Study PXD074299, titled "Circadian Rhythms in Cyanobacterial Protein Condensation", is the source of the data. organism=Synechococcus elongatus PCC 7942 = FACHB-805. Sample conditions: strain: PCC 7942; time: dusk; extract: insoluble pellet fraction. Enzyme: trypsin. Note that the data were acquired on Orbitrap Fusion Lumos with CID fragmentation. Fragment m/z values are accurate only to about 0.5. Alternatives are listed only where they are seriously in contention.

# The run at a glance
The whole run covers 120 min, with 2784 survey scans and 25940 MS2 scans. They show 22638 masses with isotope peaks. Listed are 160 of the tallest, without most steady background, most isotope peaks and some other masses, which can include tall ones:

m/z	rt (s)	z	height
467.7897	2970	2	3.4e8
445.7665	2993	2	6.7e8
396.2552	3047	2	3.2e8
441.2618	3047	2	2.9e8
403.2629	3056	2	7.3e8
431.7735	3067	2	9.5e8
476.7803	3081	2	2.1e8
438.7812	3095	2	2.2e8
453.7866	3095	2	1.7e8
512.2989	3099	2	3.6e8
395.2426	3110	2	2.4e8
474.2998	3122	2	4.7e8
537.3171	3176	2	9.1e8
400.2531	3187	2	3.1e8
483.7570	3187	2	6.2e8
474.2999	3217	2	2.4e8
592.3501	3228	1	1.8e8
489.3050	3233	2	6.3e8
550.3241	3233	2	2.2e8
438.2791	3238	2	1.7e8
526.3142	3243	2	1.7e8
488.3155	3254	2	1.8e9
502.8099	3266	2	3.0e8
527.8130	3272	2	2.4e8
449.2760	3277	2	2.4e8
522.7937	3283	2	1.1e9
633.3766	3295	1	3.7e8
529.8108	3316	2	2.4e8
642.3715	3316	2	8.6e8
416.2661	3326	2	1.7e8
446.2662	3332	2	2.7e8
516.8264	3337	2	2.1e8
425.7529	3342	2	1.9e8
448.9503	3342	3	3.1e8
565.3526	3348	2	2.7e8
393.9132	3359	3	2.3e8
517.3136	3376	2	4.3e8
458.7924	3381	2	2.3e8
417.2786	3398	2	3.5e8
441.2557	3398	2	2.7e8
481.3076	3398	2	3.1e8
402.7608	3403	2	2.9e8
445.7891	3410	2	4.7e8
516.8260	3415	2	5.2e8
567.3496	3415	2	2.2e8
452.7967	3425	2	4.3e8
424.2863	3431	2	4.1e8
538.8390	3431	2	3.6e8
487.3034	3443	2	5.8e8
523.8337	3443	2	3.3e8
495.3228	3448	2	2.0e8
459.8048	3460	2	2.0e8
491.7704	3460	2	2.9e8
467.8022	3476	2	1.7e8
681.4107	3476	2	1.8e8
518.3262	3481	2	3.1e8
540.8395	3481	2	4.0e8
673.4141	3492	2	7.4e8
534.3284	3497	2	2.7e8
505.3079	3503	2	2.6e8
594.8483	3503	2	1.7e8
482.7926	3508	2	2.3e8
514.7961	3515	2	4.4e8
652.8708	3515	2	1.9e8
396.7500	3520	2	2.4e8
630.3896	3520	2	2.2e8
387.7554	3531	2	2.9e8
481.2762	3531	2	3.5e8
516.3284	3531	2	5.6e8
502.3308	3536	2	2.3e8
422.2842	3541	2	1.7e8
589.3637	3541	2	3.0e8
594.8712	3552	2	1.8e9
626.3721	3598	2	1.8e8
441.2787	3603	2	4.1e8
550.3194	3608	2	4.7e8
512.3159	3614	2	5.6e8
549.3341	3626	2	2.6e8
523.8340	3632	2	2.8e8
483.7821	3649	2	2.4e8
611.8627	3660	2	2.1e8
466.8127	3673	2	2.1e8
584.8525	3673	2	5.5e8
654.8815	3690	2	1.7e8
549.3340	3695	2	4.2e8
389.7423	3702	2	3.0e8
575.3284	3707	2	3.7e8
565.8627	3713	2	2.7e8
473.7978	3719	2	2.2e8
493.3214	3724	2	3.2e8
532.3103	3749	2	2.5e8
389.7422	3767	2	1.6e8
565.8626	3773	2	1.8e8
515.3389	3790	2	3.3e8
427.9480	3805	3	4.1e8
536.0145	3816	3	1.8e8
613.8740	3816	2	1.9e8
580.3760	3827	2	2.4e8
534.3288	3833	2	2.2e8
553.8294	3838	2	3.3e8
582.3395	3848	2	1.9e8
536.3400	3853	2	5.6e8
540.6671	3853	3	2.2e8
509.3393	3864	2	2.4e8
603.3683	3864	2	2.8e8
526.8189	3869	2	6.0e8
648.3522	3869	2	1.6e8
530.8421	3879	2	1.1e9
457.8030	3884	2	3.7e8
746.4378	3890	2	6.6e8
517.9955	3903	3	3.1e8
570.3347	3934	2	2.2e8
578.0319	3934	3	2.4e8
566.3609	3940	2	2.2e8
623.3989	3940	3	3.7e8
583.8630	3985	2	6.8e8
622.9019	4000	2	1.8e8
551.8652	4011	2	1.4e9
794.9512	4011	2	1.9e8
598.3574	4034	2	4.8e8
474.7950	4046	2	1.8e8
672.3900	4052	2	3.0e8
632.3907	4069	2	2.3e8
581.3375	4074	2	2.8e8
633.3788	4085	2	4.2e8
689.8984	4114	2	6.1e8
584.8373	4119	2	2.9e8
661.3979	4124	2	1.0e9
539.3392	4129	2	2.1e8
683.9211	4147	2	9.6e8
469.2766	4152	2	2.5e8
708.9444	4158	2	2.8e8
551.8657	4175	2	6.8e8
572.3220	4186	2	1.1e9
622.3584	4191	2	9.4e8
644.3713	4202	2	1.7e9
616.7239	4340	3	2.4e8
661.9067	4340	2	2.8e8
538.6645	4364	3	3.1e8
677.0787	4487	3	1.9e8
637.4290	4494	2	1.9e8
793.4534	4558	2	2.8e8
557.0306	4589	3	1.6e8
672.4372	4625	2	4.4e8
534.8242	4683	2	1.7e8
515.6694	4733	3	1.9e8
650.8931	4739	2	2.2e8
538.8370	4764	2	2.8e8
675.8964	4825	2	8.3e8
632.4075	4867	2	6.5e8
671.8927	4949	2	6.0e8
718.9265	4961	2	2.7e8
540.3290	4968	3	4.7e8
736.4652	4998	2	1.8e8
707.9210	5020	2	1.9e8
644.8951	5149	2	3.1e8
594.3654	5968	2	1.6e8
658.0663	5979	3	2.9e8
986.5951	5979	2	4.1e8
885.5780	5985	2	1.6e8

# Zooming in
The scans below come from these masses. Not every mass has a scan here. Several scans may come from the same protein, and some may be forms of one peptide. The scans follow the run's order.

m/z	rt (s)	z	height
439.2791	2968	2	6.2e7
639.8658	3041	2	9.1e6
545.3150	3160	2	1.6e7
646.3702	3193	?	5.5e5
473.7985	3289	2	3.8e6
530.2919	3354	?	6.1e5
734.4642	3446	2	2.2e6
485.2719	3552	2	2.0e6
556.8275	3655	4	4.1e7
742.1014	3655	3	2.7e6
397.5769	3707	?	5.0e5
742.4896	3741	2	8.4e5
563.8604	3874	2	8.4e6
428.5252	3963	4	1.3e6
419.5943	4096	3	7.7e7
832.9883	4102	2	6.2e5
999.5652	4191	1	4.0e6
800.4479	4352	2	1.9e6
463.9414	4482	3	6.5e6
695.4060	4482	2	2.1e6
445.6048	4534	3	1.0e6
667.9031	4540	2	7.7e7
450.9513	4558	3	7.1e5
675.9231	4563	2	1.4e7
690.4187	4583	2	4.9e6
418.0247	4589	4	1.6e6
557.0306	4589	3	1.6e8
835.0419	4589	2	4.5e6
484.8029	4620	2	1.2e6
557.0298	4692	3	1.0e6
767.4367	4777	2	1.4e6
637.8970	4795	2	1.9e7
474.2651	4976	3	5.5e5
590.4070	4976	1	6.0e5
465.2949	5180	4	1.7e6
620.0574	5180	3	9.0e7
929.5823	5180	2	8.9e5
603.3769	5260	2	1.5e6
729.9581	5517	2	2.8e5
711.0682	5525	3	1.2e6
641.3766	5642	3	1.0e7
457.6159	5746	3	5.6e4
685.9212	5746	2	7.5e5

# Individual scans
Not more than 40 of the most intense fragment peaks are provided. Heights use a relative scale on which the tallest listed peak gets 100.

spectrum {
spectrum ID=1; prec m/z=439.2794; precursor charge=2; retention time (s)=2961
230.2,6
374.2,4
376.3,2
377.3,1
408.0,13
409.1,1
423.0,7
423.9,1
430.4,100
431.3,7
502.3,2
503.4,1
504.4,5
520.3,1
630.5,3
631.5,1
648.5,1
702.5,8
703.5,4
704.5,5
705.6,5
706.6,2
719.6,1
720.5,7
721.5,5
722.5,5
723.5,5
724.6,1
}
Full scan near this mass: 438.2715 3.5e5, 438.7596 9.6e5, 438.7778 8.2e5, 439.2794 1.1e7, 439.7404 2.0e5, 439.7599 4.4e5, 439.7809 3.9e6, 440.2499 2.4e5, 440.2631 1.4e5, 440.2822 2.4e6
Possible sequences: unassigned

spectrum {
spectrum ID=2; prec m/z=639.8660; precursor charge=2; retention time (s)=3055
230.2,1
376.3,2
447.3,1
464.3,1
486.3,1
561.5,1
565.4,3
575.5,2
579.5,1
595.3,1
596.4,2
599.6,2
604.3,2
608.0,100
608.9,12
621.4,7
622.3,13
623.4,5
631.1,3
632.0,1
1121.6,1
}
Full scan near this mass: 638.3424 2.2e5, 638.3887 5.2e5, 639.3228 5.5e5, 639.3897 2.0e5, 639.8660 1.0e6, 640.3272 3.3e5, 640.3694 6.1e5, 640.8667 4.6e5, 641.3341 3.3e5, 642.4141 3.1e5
Possible sequences:
#1 (+229.16)-QQAM(+15.99)QAK(+229.16) (prob. 90%)
Fragment annotation:
  376.3 y(1)
  447.3 y(2)
  486.3 b(2)
  575.5 y(3)
  631.1 precursor-H2O++

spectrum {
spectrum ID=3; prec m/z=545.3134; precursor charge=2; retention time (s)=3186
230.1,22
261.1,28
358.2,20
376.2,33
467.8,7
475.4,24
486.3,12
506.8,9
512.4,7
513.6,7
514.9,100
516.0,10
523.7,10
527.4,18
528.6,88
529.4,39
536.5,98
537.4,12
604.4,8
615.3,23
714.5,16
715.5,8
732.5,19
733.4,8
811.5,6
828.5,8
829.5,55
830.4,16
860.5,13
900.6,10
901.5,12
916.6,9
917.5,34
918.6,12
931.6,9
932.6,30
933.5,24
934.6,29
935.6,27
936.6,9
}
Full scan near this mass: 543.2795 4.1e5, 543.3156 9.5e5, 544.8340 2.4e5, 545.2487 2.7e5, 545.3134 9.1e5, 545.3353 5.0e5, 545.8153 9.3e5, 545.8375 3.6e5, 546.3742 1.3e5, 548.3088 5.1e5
Possible sequences: none found

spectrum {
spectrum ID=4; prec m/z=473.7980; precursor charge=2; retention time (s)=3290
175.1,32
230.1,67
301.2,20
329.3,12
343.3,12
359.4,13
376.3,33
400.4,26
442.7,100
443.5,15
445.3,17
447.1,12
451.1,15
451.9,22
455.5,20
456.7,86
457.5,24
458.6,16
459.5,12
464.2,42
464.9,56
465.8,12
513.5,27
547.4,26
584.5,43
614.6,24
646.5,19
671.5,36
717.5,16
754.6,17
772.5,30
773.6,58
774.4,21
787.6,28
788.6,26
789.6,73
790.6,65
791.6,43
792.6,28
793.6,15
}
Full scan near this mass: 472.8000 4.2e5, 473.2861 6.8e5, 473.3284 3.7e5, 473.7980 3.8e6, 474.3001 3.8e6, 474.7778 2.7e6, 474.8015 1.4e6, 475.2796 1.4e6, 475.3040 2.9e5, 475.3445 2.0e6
Possible sequences:
#1 (+229.16)-AVIASTR (prob. 99%)
Fragment annotation:
  175.1 y(1)
  301.2 b(1)
  400.4 b(2)
  464.9 precursor-H2O++
  513.5 b(3)
  547.4 y(5)
  584.5 b(4)
  646.5 y(6)
  671.5 b(5)
  754.6 b(6)-H2O
  772.5 b(6)

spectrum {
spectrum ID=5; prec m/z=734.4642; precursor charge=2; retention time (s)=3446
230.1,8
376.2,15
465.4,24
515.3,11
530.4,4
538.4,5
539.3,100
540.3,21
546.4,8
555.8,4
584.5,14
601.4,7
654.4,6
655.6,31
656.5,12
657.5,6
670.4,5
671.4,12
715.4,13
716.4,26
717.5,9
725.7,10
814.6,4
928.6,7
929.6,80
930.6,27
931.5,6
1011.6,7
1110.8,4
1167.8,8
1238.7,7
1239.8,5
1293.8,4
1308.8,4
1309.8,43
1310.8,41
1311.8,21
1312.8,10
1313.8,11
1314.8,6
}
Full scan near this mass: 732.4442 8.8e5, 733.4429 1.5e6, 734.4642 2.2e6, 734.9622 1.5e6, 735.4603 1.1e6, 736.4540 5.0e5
Possible sequences:
#1 (+229.16)-AGVK(+229.16)DYK(+229.16) (prob. 90%)
Fragment annotation:
  376.2 y(1)
  465.4 b(5)++
  539.3 y(2)
  540.3 y(2) 13C
  555.8 y(5)++
  584.5 y(6)++
  654.4 y(3)
  725.7 precursor-H2O++
  814.6 b(4)
  929.6 b(5)
  930.6 b(5) 13C
  1011.6 y(4)
  1110.8 y(5)
  1167.8 y(6)

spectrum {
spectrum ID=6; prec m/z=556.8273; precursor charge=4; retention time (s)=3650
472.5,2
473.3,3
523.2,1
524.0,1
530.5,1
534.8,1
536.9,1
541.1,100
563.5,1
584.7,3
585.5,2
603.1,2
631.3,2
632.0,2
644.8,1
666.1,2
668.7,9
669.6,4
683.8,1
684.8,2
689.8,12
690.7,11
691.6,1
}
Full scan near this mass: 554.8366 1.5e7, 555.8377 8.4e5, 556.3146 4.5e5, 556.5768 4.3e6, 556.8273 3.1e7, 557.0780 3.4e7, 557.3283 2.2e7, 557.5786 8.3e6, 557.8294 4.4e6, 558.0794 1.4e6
Possible sequences:
#1 (+229.16)-YGRPM(+15.99)LGC(+57.02)TIK(+229.16)PK(+229.16) (prob. 90%)
Fragment annotation:
  473.3 y(2)
  631.3 y(7)++

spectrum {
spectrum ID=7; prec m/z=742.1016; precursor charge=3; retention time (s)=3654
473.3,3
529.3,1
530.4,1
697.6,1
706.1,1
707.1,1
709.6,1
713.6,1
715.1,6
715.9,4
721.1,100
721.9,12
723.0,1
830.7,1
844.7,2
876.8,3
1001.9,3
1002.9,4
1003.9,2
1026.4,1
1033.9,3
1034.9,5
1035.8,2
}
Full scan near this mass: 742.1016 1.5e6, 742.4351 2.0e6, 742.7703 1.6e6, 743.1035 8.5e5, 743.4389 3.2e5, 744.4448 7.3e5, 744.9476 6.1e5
Possible sequences:
#1 (+229.16)-YGRPM(+15.99)LGC(+57.02)TIK(+229.16)PK(+229.16) (prob. 60%)
Fragment annotation:
  473.3 y(2)
  876.8 b(11)++

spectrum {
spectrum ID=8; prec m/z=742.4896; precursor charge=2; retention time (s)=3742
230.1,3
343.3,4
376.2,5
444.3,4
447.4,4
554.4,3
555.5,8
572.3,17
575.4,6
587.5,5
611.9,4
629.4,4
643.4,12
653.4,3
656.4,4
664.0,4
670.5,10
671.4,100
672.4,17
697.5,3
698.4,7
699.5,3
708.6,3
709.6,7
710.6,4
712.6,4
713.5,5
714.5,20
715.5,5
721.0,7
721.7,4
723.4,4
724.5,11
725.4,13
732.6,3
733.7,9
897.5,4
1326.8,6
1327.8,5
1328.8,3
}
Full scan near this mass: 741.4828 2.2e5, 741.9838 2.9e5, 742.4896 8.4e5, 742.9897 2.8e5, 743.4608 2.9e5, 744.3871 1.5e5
Possible sequences:
#1 (+229.16)-K(+229.16)IQPALISR (prob. 85%)
Fragment annotation:
  587.5 b(1)
  656.4 y(6)
  733.7 precursor-H2O++
  897.5 y(8)

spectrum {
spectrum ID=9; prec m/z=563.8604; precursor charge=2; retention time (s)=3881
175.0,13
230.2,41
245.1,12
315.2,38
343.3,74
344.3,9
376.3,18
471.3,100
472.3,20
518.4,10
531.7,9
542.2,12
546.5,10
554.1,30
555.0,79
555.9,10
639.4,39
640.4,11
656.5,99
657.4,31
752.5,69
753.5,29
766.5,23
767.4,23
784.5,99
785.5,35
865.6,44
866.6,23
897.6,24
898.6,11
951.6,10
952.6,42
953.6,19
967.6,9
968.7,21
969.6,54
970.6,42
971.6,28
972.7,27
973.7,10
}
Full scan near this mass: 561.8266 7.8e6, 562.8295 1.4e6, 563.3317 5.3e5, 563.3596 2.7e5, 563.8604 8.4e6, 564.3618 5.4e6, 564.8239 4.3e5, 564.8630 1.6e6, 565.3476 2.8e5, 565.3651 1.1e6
Possible sequences:
#1 (+229.16)-IQPALISR (prob. 99%)
Fragment annotation:
  175.0 y(1)
  245.1 y(2)-NH3 or y(4)++
  315.2 a(1)
  343.3 b(1)
  471.3 b(2)
  472.3 b(2) 13C
  542.2 y(5)-NH3
  555.0 precursor-H2O++
  639.4 b(4)
  640.4 b(4) 13C
  656.5 y(6)
  657.4 y(6) 13C
  752.5 b(5)
  753.5 b(5) 13C
  766.5 y(7)-H2O
  784.5 y(7)
  785.5 y(7) 13C
  865.6 b(6)
  866.6 b(6) 13C
  952.6 b(7)
  953.6 b(7) 13C

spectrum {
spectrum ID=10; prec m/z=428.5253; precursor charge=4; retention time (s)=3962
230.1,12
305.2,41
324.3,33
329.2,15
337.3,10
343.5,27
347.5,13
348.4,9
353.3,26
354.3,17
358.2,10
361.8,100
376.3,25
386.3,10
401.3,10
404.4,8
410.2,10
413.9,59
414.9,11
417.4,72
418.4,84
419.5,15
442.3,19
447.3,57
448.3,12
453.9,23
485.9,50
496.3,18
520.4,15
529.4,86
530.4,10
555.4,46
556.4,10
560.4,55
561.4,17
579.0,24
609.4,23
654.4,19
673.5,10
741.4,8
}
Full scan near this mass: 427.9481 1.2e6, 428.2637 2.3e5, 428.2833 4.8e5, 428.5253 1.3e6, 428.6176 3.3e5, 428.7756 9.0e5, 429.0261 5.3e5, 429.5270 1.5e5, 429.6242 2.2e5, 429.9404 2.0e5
Possible sequences:
#1 (+229.16)-VILVSHFGRPK(+229.16) (prob. 99%)
Fragment annotation:
  324.3 y(6)+++
  329.2 b(1)
  358.2 y(1)-H2O
  376.3 y(1)
  413.9 b(9)+++
  417.4 y(5)++
  442.3 b(2)
  485.9 y(6)++
  529.4 y(7)++
  555.4 b(3)
  556.4 b(3) 13C
  579.0 y(8)++
  654.4 b(4)

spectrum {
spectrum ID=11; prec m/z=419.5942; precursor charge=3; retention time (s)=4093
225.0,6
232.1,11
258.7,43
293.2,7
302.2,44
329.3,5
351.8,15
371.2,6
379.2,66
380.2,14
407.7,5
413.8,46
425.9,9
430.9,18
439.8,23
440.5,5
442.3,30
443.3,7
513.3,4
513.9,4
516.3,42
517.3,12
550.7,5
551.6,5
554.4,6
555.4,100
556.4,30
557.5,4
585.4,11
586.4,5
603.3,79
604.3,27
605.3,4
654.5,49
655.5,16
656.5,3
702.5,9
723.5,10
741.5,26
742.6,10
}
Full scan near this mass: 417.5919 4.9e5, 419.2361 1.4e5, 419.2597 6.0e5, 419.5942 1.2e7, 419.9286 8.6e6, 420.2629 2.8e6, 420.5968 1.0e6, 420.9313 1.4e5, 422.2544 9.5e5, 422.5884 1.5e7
Compared with scan 10, the neutral mass is about 454.31 Da lighter. Recurring here: that scan's b(1), b(2), b(3) and b(4). Shifted by that mass, divided by the ion's charge: scan 10's y(6)++ to 258.7 (y(4)++ here), y(7)++ to 302.2 (y(5)++ here), y(8)++ to 351.8 (y(6)++ here).
Possible sequences:
#1 (+229.16)-VILVSHFGR (prob. 99%)
Fragment annotation:
  232.1 y(2)
  258.7 y(4)++
  293.2 y(5)-H2O++
  302.2 y(5)++
  329.3 b(1)
  351.8 y(6)++
  371.2 b(5)++
  379.2 y(3)
  380.2 y(3) 13C
  413.8 precursor-H2O+++
  430.9 b(6)-H2O++
  439.8 b(6)++
  442.3 b(2)
  443.3 b(2) 13C
  513.3 b(7)++
  516.3 y(4)
  517.3 y(4) 13C
  555.4 b(3)
  556.4 b(3) 13C
  585.4 y(5)-H2O
  586.4 y(5)-H2O 13C
  603.3 y(5)
  604.3 y(5) 13C
  654.5 b(4)
  655.5 b(4) 13C
  702.5 y(6)
  723.5 b(5)-H2O
  741.5 b(5)
  742.6 b(5) 13C

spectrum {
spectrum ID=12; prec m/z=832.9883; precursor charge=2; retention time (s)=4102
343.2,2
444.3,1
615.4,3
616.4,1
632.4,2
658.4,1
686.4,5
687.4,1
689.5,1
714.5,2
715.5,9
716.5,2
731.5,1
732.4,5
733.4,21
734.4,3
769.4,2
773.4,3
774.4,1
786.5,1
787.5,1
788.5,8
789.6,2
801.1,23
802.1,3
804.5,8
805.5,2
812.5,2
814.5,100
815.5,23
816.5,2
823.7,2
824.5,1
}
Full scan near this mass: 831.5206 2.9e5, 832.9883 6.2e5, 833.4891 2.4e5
Possible sequences: none found

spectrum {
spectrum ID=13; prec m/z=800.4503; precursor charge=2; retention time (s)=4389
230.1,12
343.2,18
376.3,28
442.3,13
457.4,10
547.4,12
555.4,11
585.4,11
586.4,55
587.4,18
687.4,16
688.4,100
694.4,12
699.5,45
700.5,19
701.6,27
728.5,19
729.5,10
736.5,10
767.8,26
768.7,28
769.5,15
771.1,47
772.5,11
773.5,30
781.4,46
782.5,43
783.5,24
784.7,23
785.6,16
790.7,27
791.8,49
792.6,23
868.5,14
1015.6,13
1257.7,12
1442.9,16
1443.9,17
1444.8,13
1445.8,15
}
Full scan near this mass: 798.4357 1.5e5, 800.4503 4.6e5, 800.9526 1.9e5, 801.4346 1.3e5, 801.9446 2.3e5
Possible sequences:
#1 (+229.16)-LNQFSSFGNK(+229.16) (prob. 99%)
Fragment annotation:
  343.2 b(1)
  376.3 y(1)
  457.4 b(2)
  547.4 y(3)
  585.4 b(3)
  694.4 y(4)
  781.4 y(5)
  791.8 precursor-H2O++
  868.5 y(6)
  1015.6 y(7)
  1257.7 y(9)

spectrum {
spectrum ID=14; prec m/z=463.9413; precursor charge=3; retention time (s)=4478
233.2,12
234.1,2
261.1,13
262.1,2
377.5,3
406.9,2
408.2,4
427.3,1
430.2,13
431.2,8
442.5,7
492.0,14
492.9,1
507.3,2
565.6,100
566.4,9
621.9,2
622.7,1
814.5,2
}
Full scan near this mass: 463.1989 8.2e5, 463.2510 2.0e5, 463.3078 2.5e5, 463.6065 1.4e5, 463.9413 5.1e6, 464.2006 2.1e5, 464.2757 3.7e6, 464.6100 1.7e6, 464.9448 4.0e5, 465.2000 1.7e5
Possible sequences:
#1 FLFVADAIHK(+229.16) (prob. 99%)
Fragment annotation:
  233.2 a(2)
  261.1 b(2)
  377.5 y(8)+++
  408.2 b(3)
  430.2 b(8)-H2O++
  442.5 y(6)++
  492.0 y(7)++
  565.6 y(8)++

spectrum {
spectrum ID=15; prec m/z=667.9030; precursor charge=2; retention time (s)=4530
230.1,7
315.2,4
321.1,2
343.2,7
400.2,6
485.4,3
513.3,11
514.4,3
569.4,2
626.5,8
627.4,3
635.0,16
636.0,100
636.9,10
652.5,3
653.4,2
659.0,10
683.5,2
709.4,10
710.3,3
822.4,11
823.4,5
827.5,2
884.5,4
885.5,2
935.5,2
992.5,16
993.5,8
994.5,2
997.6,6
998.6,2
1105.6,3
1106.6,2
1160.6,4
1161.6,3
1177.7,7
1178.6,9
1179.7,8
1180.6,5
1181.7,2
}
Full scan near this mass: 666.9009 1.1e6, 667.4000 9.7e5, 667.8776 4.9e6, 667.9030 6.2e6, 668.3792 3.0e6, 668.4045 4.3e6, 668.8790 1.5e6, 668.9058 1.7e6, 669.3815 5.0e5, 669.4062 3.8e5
Possible sequences:
#1 (+229.16)-IGIIGGSGLYR (prob. 99%)
Fragment annotation:
  315.2 a(1)
  321.1 y(2)-NH3
  343.2 b(1)
  400.2 b(2)
  485.4 a(3)
  513.3 b(3)
  514.4 b(3) 13C
  626.5 b(4)
  627.4 b(4) 13C
  659.0 precursor-H2O++
  683.5 b(5)
  709.4 y(7)
  710.3 y(7) 13C
  822.4 y(8)
  823.4 y(8) 13C
  827.5 b(7)
  884.5 b(8)
  885.5 b(8) 13C
  935.5 y(9)
  992.5 y(10)
  993.5 y(10) 13C
  997.6 b(9)
  998.6 b(9) 13C
  1160.6 b(10)
  1161.6 b(10) 13C

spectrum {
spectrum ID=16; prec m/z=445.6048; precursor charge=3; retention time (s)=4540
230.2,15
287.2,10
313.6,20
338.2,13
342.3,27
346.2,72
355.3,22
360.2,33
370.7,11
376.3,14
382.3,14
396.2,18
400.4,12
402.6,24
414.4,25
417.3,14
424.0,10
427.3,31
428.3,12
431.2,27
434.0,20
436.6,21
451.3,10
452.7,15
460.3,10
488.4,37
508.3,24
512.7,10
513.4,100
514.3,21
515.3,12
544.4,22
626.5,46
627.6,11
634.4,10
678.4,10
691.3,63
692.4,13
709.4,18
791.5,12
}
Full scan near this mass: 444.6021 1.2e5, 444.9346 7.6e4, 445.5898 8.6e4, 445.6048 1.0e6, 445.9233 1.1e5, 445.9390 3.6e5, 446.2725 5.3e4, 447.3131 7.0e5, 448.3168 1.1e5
Same neutral mass as scan 15, at another charge and at about the same time. The peaks in common include that scan's b(2), b(3), b(4) and y(7).
Possible sequences:
#1 (+229.16)-IGIIGGSGLYR (prob. 99%)
Fragment annotation:
  338.2 y(2)
  342.3 b(5)++
  355.3 y(7)++
  370.7 b(6)++
  382.3 b(2)-H2O
  400.4 b(2)
  414.4 b(7)++
  434.0 b(8)-H2O++
  451.3 y(3)
  508.3 y(4)
  513.4 b(3)
  514.3 b(3) 13C
  626.5 b(4)
  627.6 b(4) 13C
  709.4 y(7)

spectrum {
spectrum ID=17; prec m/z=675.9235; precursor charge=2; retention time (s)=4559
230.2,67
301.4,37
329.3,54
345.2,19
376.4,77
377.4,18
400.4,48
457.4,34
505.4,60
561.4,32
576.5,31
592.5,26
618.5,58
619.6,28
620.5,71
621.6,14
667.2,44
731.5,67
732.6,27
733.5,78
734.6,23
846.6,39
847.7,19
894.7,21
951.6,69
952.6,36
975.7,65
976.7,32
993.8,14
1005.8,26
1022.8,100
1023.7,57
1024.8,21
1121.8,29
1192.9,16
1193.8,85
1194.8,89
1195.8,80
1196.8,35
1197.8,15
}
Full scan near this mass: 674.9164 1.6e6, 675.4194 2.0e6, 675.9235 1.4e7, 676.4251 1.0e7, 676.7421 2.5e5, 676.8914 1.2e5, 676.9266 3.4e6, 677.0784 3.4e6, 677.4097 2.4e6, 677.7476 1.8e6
Possible sequences:
#1 (+229.16)-VAGYLLEK(+229.16) (prob. 99%)
Fragment annotation:
  301.4 a(1)
  329.3 b(1)
  376.4 y(1)
  377.4 y(1) 13C
  400.4 b(2)
  457.4 b(3)
  505.4 y(2)
  592.5 a(4)
  618.5 y(3)
  619.6 y(3) 13C
  620.5 b(4)
  621.6 b(4) 13C
  667.2 precursor-H2O++
  731.5 y(4)
  732.6 y(4) 13C
  733.5 b(5)
  734.6 b(5) 13C
  846.6 b(6)
  847.7 b(6) 13C
  894.7 y(5)
  951.6 y(6)
  952.6 y(6) 13C
  975.7 b(7)
  976.7 b(7) 13C
  1022.8 y(7)
  1023.7 y(7) 13C

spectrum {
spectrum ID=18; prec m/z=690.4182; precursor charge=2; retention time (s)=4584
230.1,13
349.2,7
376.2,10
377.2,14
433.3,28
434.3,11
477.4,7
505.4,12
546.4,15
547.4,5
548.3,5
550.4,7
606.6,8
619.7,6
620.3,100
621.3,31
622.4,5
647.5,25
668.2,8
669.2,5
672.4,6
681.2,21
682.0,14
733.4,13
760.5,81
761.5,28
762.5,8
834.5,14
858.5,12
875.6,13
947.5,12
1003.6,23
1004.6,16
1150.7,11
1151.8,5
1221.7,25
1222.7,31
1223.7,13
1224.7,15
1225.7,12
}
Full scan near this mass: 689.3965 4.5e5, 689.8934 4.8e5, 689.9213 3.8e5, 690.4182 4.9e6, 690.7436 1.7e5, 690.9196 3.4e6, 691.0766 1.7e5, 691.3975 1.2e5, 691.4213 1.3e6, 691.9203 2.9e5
Possible sequences:
#1 (+229.16)-FGADLTLGK(+229.16) (prob. 99%)
Fragment annotation:
  349.2 a(1)
  376.2 y(1)
  377.2 b(1)
  433.3 y(2)
  434.3 b(2)
  477.4 a(3)
  505.4 b(3)
  546.4 y(3)
  547.4 y(3) 13C
  620.3 b(4)
  621.3 b(4) 13C
  647.5 y(4)
  733.4 b(5)
  760.5 y(5)
  761.5 y(5) 13C
  834.5 b(6)
  858.5 y(6)-NH3
  875.6 y(6)
  947.5 b(7)
  1003.6 y(8)
  1004.6 b(8)

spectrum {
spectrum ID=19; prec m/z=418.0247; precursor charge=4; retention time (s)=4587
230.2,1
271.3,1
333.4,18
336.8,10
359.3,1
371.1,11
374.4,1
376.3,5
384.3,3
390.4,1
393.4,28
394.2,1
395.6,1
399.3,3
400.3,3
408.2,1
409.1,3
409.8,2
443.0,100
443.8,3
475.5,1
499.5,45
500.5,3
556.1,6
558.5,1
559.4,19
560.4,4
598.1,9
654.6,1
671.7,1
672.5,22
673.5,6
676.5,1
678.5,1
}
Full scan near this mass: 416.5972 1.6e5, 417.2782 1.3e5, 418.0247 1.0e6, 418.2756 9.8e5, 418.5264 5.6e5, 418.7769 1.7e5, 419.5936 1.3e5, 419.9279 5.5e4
Possible sequences:
#1 (+229.16)-LSELLGRPVVK(+229.16) (prob. 99%)
Fragment annotation:
  333.4 y(7)+++
  371.1 y(8)+++
  376.3 y(1)
  384.3 b(5)-H2O++
  393.4 b(5)++
  443.0 y(6)++
  499.5 y(7)++
  556.1 y(8)++
  559.4 b(3)
  560.4 b(3) 13C
  598.1 b(9)++
  672.5 b(4)
  673.5 b(4) 13C

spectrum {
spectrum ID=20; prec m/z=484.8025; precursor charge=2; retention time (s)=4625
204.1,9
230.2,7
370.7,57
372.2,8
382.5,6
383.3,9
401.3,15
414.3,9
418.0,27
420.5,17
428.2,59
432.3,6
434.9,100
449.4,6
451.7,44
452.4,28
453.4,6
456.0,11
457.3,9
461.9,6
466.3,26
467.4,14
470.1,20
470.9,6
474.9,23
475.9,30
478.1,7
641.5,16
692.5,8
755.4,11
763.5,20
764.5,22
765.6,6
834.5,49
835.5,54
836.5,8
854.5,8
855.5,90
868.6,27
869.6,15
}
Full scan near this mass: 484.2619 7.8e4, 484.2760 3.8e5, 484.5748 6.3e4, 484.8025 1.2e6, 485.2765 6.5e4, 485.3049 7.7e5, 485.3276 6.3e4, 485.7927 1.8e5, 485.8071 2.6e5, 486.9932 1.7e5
Possible sequences: unassigned

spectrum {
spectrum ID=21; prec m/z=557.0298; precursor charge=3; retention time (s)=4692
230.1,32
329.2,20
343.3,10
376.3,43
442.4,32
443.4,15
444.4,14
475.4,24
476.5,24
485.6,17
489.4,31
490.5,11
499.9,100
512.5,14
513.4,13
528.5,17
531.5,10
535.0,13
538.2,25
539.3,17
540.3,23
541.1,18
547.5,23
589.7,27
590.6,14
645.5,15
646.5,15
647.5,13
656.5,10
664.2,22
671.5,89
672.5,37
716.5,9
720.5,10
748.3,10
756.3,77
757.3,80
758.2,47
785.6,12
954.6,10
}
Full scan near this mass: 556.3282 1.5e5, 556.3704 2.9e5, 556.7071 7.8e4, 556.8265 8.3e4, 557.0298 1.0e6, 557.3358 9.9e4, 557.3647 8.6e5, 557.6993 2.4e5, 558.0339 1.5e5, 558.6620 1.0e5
Possible sequences:
#1 (+229.16)-LSELLGRPVVK(+229.16) (prob. 99%)
Fragment annotation:
  343.3 b(1)
  376.3 y(1)
  475.4 y(2)
  531.5 a(3)
  664.2 y(10)++
  671.5 y(4)
  785.6 b(5)

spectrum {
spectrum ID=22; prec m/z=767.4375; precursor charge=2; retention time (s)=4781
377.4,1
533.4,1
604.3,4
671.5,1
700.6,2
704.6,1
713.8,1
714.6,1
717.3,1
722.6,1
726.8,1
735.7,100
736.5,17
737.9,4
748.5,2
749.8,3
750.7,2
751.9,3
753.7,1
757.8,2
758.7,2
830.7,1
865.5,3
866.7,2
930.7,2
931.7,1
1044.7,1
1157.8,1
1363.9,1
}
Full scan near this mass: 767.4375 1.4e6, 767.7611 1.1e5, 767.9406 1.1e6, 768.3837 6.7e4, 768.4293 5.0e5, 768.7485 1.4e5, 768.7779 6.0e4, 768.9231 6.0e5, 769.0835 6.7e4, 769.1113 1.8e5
Possible sequences:
#1 (+229.16)-M(+15.99)LTLLLPATC(+57.02)R (prob. 90%)
Fragment annotation:
  604.3 y(5)
  930.7 b(6)
  931.7 b(6) 13C

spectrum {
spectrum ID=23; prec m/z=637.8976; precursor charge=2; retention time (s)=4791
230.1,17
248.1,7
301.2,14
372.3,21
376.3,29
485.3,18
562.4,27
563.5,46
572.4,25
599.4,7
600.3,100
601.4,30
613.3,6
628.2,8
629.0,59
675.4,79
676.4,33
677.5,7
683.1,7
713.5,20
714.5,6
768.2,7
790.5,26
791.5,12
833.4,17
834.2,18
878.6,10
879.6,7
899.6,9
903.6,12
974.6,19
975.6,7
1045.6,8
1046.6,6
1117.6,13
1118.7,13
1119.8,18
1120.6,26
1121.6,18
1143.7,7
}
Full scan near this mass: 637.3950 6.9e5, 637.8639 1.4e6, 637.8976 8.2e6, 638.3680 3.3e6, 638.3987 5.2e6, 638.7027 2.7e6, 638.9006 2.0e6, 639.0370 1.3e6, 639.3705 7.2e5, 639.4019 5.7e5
Possible sequences:
#1 (+229.16)-AALDLWK(+229.16) (prob. 99%)
Fragment annotation:
  301.2 b(1)
  372.3 b(2)
  376.3 y(1)
  485.3 b(3)
  562.4 y(2)
  572.4 a(4)
  600.3 b(4)
  601.4 b(4) 13C
  629.0 precursor-H2O++
  675.4 y(3)
  676.4 y(3) 13C
  713.5 b(5)
  714.5 b(5) 13C
  790.5 y(4)
  791.5 y(4) 13C
  899.6 b(6)
  903.6 y(5)
  974.6 y(6)
  975.6 y(6) 13C

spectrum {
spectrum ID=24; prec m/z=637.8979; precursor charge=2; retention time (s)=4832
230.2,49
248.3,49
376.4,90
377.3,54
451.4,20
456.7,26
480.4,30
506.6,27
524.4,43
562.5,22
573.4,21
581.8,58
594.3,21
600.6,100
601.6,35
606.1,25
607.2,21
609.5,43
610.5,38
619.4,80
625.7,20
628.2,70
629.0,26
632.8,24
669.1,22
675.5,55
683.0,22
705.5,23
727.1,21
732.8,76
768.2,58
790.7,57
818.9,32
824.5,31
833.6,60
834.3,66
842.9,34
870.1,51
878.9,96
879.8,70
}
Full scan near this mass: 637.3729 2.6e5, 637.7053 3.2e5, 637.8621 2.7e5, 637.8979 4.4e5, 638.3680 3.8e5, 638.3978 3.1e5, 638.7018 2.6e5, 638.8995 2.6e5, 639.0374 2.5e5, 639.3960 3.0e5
Possible sequences:
#1 (+229.16)-AALDLWK(+229.16) (prob. 50%)
Fragment annotation:
  376.4 y(1)
  562.5 y(2)
  600.6 b(4)
  601.6 b(4) 13C
  675.5 y(3)
  790.7 y(4)

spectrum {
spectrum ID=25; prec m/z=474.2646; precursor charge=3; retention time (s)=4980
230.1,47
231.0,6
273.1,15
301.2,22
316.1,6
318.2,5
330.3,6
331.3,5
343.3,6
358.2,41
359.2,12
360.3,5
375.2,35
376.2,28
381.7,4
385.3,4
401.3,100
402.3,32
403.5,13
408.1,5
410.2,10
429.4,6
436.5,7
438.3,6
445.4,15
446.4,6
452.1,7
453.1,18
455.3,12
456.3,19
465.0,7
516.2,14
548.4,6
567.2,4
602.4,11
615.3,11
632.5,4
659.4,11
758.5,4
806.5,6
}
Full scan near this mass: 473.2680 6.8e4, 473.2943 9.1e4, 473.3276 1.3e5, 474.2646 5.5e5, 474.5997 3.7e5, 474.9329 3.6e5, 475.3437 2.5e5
Possible sequences:
#1 (+229.16)-ASTLGFVD(-18.01)LMR (prob. 35%)
Fragment annotation:
  273.1 a(1)
  301.2 b(1)
  330.3 b(5)++
  381.7 y(6)++
  401.3 y(3)-H2O
  402.3 y(3)-H2O 13C
  410.2 y(7)++
  453.1 b(7)++
  516.2 y(4)
  602.4 b(4)
  615.3 y(5)
  659.4 b(5)
  806.5 b(6)

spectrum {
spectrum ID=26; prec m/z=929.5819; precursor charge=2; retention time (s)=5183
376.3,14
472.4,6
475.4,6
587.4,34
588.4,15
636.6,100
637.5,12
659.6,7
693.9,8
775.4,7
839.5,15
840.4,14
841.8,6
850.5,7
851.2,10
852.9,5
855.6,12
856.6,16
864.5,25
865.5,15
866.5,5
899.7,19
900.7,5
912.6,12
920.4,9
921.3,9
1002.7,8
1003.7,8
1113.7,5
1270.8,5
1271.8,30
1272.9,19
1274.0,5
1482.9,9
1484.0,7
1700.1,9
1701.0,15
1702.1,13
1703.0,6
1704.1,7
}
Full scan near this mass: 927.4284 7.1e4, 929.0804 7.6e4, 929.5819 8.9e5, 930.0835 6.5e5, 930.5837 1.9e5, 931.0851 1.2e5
Possible sequences:
#1 (+229.16)-LEDIRFPVALVK(+229.16) (prob. 99%)
Fragment annotation:
  376.3 y(1)
  472.4 b(2)
  475.4 y(2)
  587.4 b(3)
  636.6 y(9)++
  659.6 y(4)
  693.9 y(10)++
  839.5 b(5)-NH3
  855.6 y(6)
  856.6 b(5)
  1002.7 y(7)
  1270.8 b(9)
  1271.8 y(9)
  1272.9 y(9) 13C
  1482.9 b(11)
  1484.0 b(11) 13C

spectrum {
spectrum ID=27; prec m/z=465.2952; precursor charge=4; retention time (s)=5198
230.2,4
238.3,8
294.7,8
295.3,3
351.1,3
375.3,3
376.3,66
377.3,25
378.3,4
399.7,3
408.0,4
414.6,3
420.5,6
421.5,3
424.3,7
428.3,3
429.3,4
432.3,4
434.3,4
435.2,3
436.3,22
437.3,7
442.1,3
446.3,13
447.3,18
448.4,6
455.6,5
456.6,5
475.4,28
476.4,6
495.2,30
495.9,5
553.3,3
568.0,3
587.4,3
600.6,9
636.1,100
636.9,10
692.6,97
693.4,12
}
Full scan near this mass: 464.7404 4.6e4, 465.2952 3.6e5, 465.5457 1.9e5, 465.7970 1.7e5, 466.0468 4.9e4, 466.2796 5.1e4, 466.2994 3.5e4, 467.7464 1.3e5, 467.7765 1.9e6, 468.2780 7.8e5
Same neutral mass as scan 26, in a different charge state and at about the same time. Recurring here: scan 26's b(3), y(1) and y(2).
Possible sequences:
#1 (+229.16)-LEDIRFPVALVK(+229.16) (prob. 99%)
Fragment annotation:
  294.7 y(3)++ or b(3)++
  376.3 y(1)
  428.3 y(6)++
  475.4 y(2)
  476.4 y(2) 13C
  587.4 b(3)
  600.6 b(8)++
  636.1 b(9)++
  692.6 b(10)++

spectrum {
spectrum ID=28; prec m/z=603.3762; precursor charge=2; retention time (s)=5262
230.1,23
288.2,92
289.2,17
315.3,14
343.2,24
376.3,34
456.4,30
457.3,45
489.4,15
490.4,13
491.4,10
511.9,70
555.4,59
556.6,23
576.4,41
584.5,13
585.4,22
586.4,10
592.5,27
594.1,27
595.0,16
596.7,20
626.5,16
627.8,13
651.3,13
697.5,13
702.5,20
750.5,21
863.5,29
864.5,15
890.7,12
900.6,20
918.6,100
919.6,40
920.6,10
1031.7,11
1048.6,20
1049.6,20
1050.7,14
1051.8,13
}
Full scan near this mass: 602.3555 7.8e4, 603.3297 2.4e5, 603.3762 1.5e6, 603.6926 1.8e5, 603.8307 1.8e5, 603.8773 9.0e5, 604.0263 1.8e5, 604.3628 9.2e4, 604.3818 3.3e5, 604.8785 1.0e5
Possible sequences:
#1 (+229.16)-LLVFSELR (prob. 99%)
Fragment annotation:
  288.2 y(2)
  315.3 a(1)
  343.2 b(1)
  456.4 b(2)
  555.4 b(3)
  556.6 b(3) 13C
  651.3 y(5)
  702.5 b(4)
  750.5 y(6)
  863.5 y(7)
  864.5 y(7) 13C
  900.6 b(6)-H2O
  918.6 b(6)
  919.6 b(6) 13C
  1031.7 b(7)

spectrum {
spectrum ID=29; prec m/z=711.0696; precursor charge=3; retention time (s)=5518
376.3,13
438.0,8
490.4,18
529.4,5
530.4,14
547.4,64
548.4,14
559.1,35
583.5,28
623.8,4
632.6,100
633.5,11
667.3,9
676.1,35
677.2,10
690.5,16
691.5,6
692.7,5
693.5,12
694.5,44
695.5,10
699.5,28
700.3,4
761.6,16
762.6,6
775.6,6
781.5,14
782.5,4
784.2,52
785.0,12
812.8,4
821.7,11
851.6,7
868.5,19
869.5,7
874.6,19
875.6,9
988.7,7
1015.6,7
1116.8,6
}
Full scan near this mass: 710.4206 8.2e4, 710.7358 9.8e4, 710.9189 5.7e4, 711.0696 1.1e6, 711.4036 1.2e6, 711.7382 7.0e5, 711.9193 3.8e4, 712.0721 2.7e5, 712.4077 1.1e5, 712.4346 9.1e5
Against scan 13, this peptide measures about 531.30 Da heavier. Shared peaks include scan 13's y(1), y(3), y(4), y(5), y(6) and y(7). Moved by the same mass: scan 13's b(1) to 874.6 (b(6) here), b(2) to 988.7 (b(7) here), b(3) to 1116.8 (b(8) here).
Possible sequences:
#1 (+229.16)-YALIALNQFSSFGNK(+229.16) (prob. 99%)
Fragment annotation:
  376.3 y(1)
  490.4 y(2)
  529.4 y(3)-H2O
  530.4 y(3)-NH3
  547.4 y(3)
  548.4 y(3) 13C
  559.1 b(8)++
  632.6 b(9)++
  676.1 b(10)++
  690.5 b(4)
  691.5 b(4) 13C
  694.5 y(4)
  695.5 y(4) 13C
  761.6 b(5)
  762.6 b(5) 13C
  781.5 y(5)
  782.5 y(5) 13C
  784.2 b(12)-H2O++
  821.7 b(13)++
  868.5 y(6)
  874.6 b(6)
  875.6 b(6) 13C
  988.7 b(7)
  1015.6 y(7)
  1116.8 b(8)

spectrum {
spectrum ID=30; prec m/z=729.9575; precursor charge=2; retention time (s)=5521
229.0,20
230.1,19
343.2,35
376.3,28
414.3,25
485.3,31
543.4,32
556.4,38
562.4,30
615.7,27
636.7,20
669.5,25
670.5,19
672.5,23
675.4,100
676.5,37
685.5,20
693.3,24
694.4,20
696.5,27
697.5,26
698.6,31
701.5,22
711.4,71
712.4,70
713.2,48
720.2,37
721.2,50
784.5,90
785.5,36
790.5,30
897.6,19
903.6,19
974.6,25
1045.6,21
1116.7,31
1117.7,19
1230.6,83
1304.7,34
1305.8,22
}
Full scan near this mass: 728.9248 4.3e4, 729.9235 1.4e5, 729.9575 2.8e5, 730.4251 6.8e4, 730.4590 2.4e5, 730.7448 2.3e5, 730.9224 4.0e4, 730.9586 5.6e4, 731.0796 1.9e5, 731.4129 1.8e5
Relative to scan 23, this peptide measures about 184.12 Da heavier. Shared peaks include that scan's y(1), y(2), y(3), y(4), y(5) and y(6). Moved by the same mass: scan 23's b(1) to 485.3 (b(3) here), b(2) to 556.4 (b(4) here), b(3) to 669.5 (b(5) here), b(4) to 784.5 (b(6) here), b(5) to 897.6 (b(7) here).
Possible sequences:
#1 (+229.16)-LAAALDLWK(+229.16) (prob. 99%)
Fragment annotation:
  343.2 b(1)
  376.3 y(1)
  414.3 b(2)
  485.3 b(3)
  556.4 b(4)
  562.4 y(2)
  669.5 b(5)
  675.4 y(3)
  676.5 y(3) 13C
  721.2 precursor-H2O++
  784.5 b(6)
  785.5 b(6) 13C
  790.5 y(4)
  897.6 b(7)
  903.6 y(5)
  974.6 y(6)
  1045.6 y(7)
  1116.7 y(8)
  1117.7 y(8) 13C

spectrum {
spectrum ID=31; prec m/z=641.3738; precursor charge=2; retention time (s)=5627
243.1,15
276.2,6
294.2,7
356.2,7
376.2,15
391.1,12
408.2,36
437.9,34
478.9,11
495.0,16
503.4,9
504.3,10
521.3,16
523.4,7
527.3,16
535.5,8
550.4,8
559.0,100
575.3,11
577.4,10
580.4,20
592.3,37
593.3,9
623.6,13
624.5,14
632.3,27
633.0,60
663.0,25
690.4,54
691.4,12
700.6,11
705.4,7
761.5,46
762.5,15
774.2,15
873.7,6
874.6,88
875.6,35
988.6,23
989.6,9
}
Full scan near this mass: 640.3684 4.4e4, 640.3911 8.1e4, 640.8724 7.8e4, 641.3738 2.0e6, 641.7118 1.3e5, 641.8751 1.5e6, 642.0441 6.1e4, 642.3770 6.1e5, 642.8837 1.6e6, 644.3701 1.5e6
Against scan 29, this peptide measures about 849.45 Da lighter. Shared peaks include that scan's b(4), b(5), b(6) and b(7).
Possible sequences:
#1 (+229.16)-YALIALNQF (prob. 99%)
Fragment annotation:
  276.2 y(2)-H2O
  294.2 y(2)
  391.1 y(3)-NH3
  408.2 y(3)
  504.3 y(4)-NH3
  521.3 y(4)
  575.3 y(5)-NH3
  577.4 b(3)
  592.3 y(5)
  593.3 y(5) 13C
  632.3 precursor-H2O++
  690.4 b(4)
  691.4 b(4) 13C
  705.4 y(6)
  761.5 b(5)
  762.5 b(5) 13C
  874.6 b(6)
  875.6 b(6) 13C
  988.6 b(7)
  989.6 b(7) 13C

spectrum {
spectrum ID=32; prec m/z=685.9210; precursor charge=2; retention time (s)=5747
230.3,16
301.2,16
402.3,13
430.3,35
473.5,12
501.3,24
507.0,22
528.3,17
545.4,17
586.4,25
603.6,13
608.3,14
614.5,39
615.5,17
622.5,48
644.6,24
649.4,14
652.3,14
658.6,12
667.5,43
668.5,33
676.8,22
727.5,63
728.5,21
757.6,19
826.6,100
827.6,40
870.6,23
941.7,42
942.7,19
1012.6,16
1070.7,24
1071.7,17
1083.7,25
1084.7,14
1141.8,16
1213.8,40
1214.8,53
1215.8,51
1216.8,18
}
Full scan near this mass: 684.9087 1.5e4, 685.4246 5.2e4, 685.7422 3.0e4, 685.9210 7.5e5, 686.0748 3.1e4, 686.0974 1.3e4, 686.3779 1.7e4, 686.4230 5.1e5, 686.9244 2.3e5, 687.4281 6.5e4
Possible sequences:
#1 (+229.16)-AEALLVWALR (prob. 99%)
Fragment annotation:
  301.2 b(1)
  402.3 a(2)
  430.3 b(2)
  473.5 a(3)
  501.3 b(3)
  528.3 y(4)-NH3
  545.4 y(4)
  586.4 a(4)
  614.5 b(4)
  615.5 b(4) 13C
  644.6 y(5)
  727.5 b(5)
  728.5 b(5) 13C
  757.6 y(6)
  826.6 b(6)
  827.6 b(6) 13C
  870.6 y(7)
  941.7 y(8)
  942.7 y(8) 13C
  1012.6 b(7)
  1070.7 y(9)
  1071.7 y(9) 13C
  1083.7 b(8)
  1084.7 b(8) 13C

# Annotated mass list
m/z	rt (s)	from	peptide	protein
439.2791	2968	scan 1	unknown	-
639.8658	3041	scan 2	(+229.16)-QQAM(+15.99)QAK(+229.16)	ATPase (Q31LG8)
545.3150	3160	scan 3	unknown	-
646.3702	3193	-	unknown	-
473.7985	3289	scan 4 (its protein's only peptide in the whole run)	(+229.16)-AVIASTR	pheA (rests on one peptide)
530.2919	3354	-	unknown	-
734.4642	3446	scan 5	(+229.16)-AGVK(+229.16)DYK(+229.16)	cbbL
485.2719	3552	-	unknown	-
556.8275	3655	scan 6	(+229.16)-YGRPM(+15.99)LGC(+57.02)TIK(+229.16)PK(+229.16)	cbbL
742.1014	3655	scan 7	(+229.16)-YGRPM(+15.99)LGC(+57.02)TIK(+229.16)PK(+229.16) (uncertain)	cbbL, if the peptide is right
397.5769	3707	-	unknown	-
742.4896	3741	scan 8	(+229.16)-K(+229.16)IQPALISR	ATPase (Q31LG8)
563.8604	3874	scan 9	(+229.16)-IQPALISR	ATPase (Q31LG8)
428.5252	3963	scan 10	(+229.16)-VILVSHFGRPK(+229.16)	pgk
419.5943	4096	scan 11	(+229.16)-VILVSHFGR	pgk
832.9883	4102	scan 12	unknown	-
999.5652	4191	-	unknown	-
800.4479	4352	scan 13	(+229.16)-LNQFSSFGNK(+229.16)	ATPase (Q31LG8)
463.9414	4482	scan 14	FLFVADAIHK(+229.16)	cbbL
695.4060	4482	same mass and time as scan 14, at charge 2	FLFVADAIHK(+229.16)	cbbL
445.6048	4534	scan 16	(+229.16)-IGIIGGSGLYR	mtnP
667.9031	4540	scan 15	(+229.16)-IGIIGGSGLYR	mtnP
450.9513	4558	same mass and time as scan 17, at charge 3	(+229.16)-VAGYLLEK(+229.16)	pgk
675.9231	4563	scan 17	(+229.16)-VAGYLLEK(+229.16)	pgk
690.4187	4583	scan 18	(+229.16)-FGADLTLGK(+229.16)	DUF3769 domain-containing protein (Q31MI3)
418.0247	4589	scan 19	(+229.16)-LSELLGRPVVK(+229.16)	pgk
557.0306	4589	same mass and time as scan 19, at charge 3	(+229.16)-LSELLGRPVVK(+229.16)	pgk
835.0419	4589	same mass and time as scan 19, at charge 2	(+229.16)-LSELLGRPVVK(+229.16)	pgk
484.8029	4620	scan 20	unknown	-
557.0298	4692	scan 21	(+229.16)-LSELLGRPVVK(+229.16)	pgk
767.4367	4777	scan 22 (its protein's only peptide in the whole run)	(+229.16)-M(+15.99)LTLLLPATC(+57.02)R	Mov34/MPN/PAD-1 (Q31RX8) (rests on one peptide)
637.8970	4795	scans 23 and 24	(+229.16)-AALDLWK(+229.16)	cbbL
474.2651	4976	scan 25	(+229.16)-ASTLGFVD(-18.01)LMR (only a guess)	cbbL, if the peptide is right
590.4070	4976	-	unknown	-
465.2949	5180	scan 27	(+229.16)-LEDIRFPVALVK(+229.16)	cbbL
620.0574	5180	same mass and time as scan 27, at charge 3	(+229.16)-LEDIRFPVALVK(+229.16)	cbbL
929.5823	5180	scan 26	(+229.16)-LEDIRFPVALVK(+229.16)	cbbL
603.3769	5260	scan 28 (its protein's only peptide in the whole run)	(+229.16)-LLVFSELR	TPR repeat (Q31S92) (rests on one peptide)
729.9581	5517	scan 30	(+229.16)-LAAALDLWK(+229.16)	cbbL
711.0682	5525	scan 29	(+229.16)-YALIALNQFSSFGNK(+229.16)	ATPase (Q31LG8)
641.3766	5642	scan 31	(+229.16)-YALIALNQF	ATPase (Q31LG8)
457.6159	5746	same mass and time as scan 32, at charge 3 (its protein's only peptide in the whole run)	(+229.16)-AEALLVWALR	DUF1853 domain-containing protein (Q31LE2) (rests on one peptide)
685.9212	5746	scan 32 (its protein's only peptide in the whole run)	(+229.16)-AEALLVWALR	DUF1853 domain-containing protein (Q31LE2) (rests on one peptide)

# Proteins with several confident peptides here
- Scans 2, 8, 9, 13, 29 and 31: 6 peptides of ATPase (Synpcc7942_2071, Q31LG8). These scans cover residues 10-24, 181-187 and 274-282 of its 666 residues.
- Scans 5, 6, 14, 23, 26, 27 and 30: 6 peptides of Ribulose bisphosphate carboxylase large chain (cbbL, Q31NB3). These scans cover residues 12-18, 132-143, 162-174, 215-224 and 452-460 of its 472 residues. Scans 7, 24 and 25 may belong here too.
- Scans 10, 11, 17, 19 and 21: 4 peptides of Phosphoglycerate kinase (pgk, Q31P73). These scans cover residues 58-68, 84-94 and 171-178 of its 402 residues.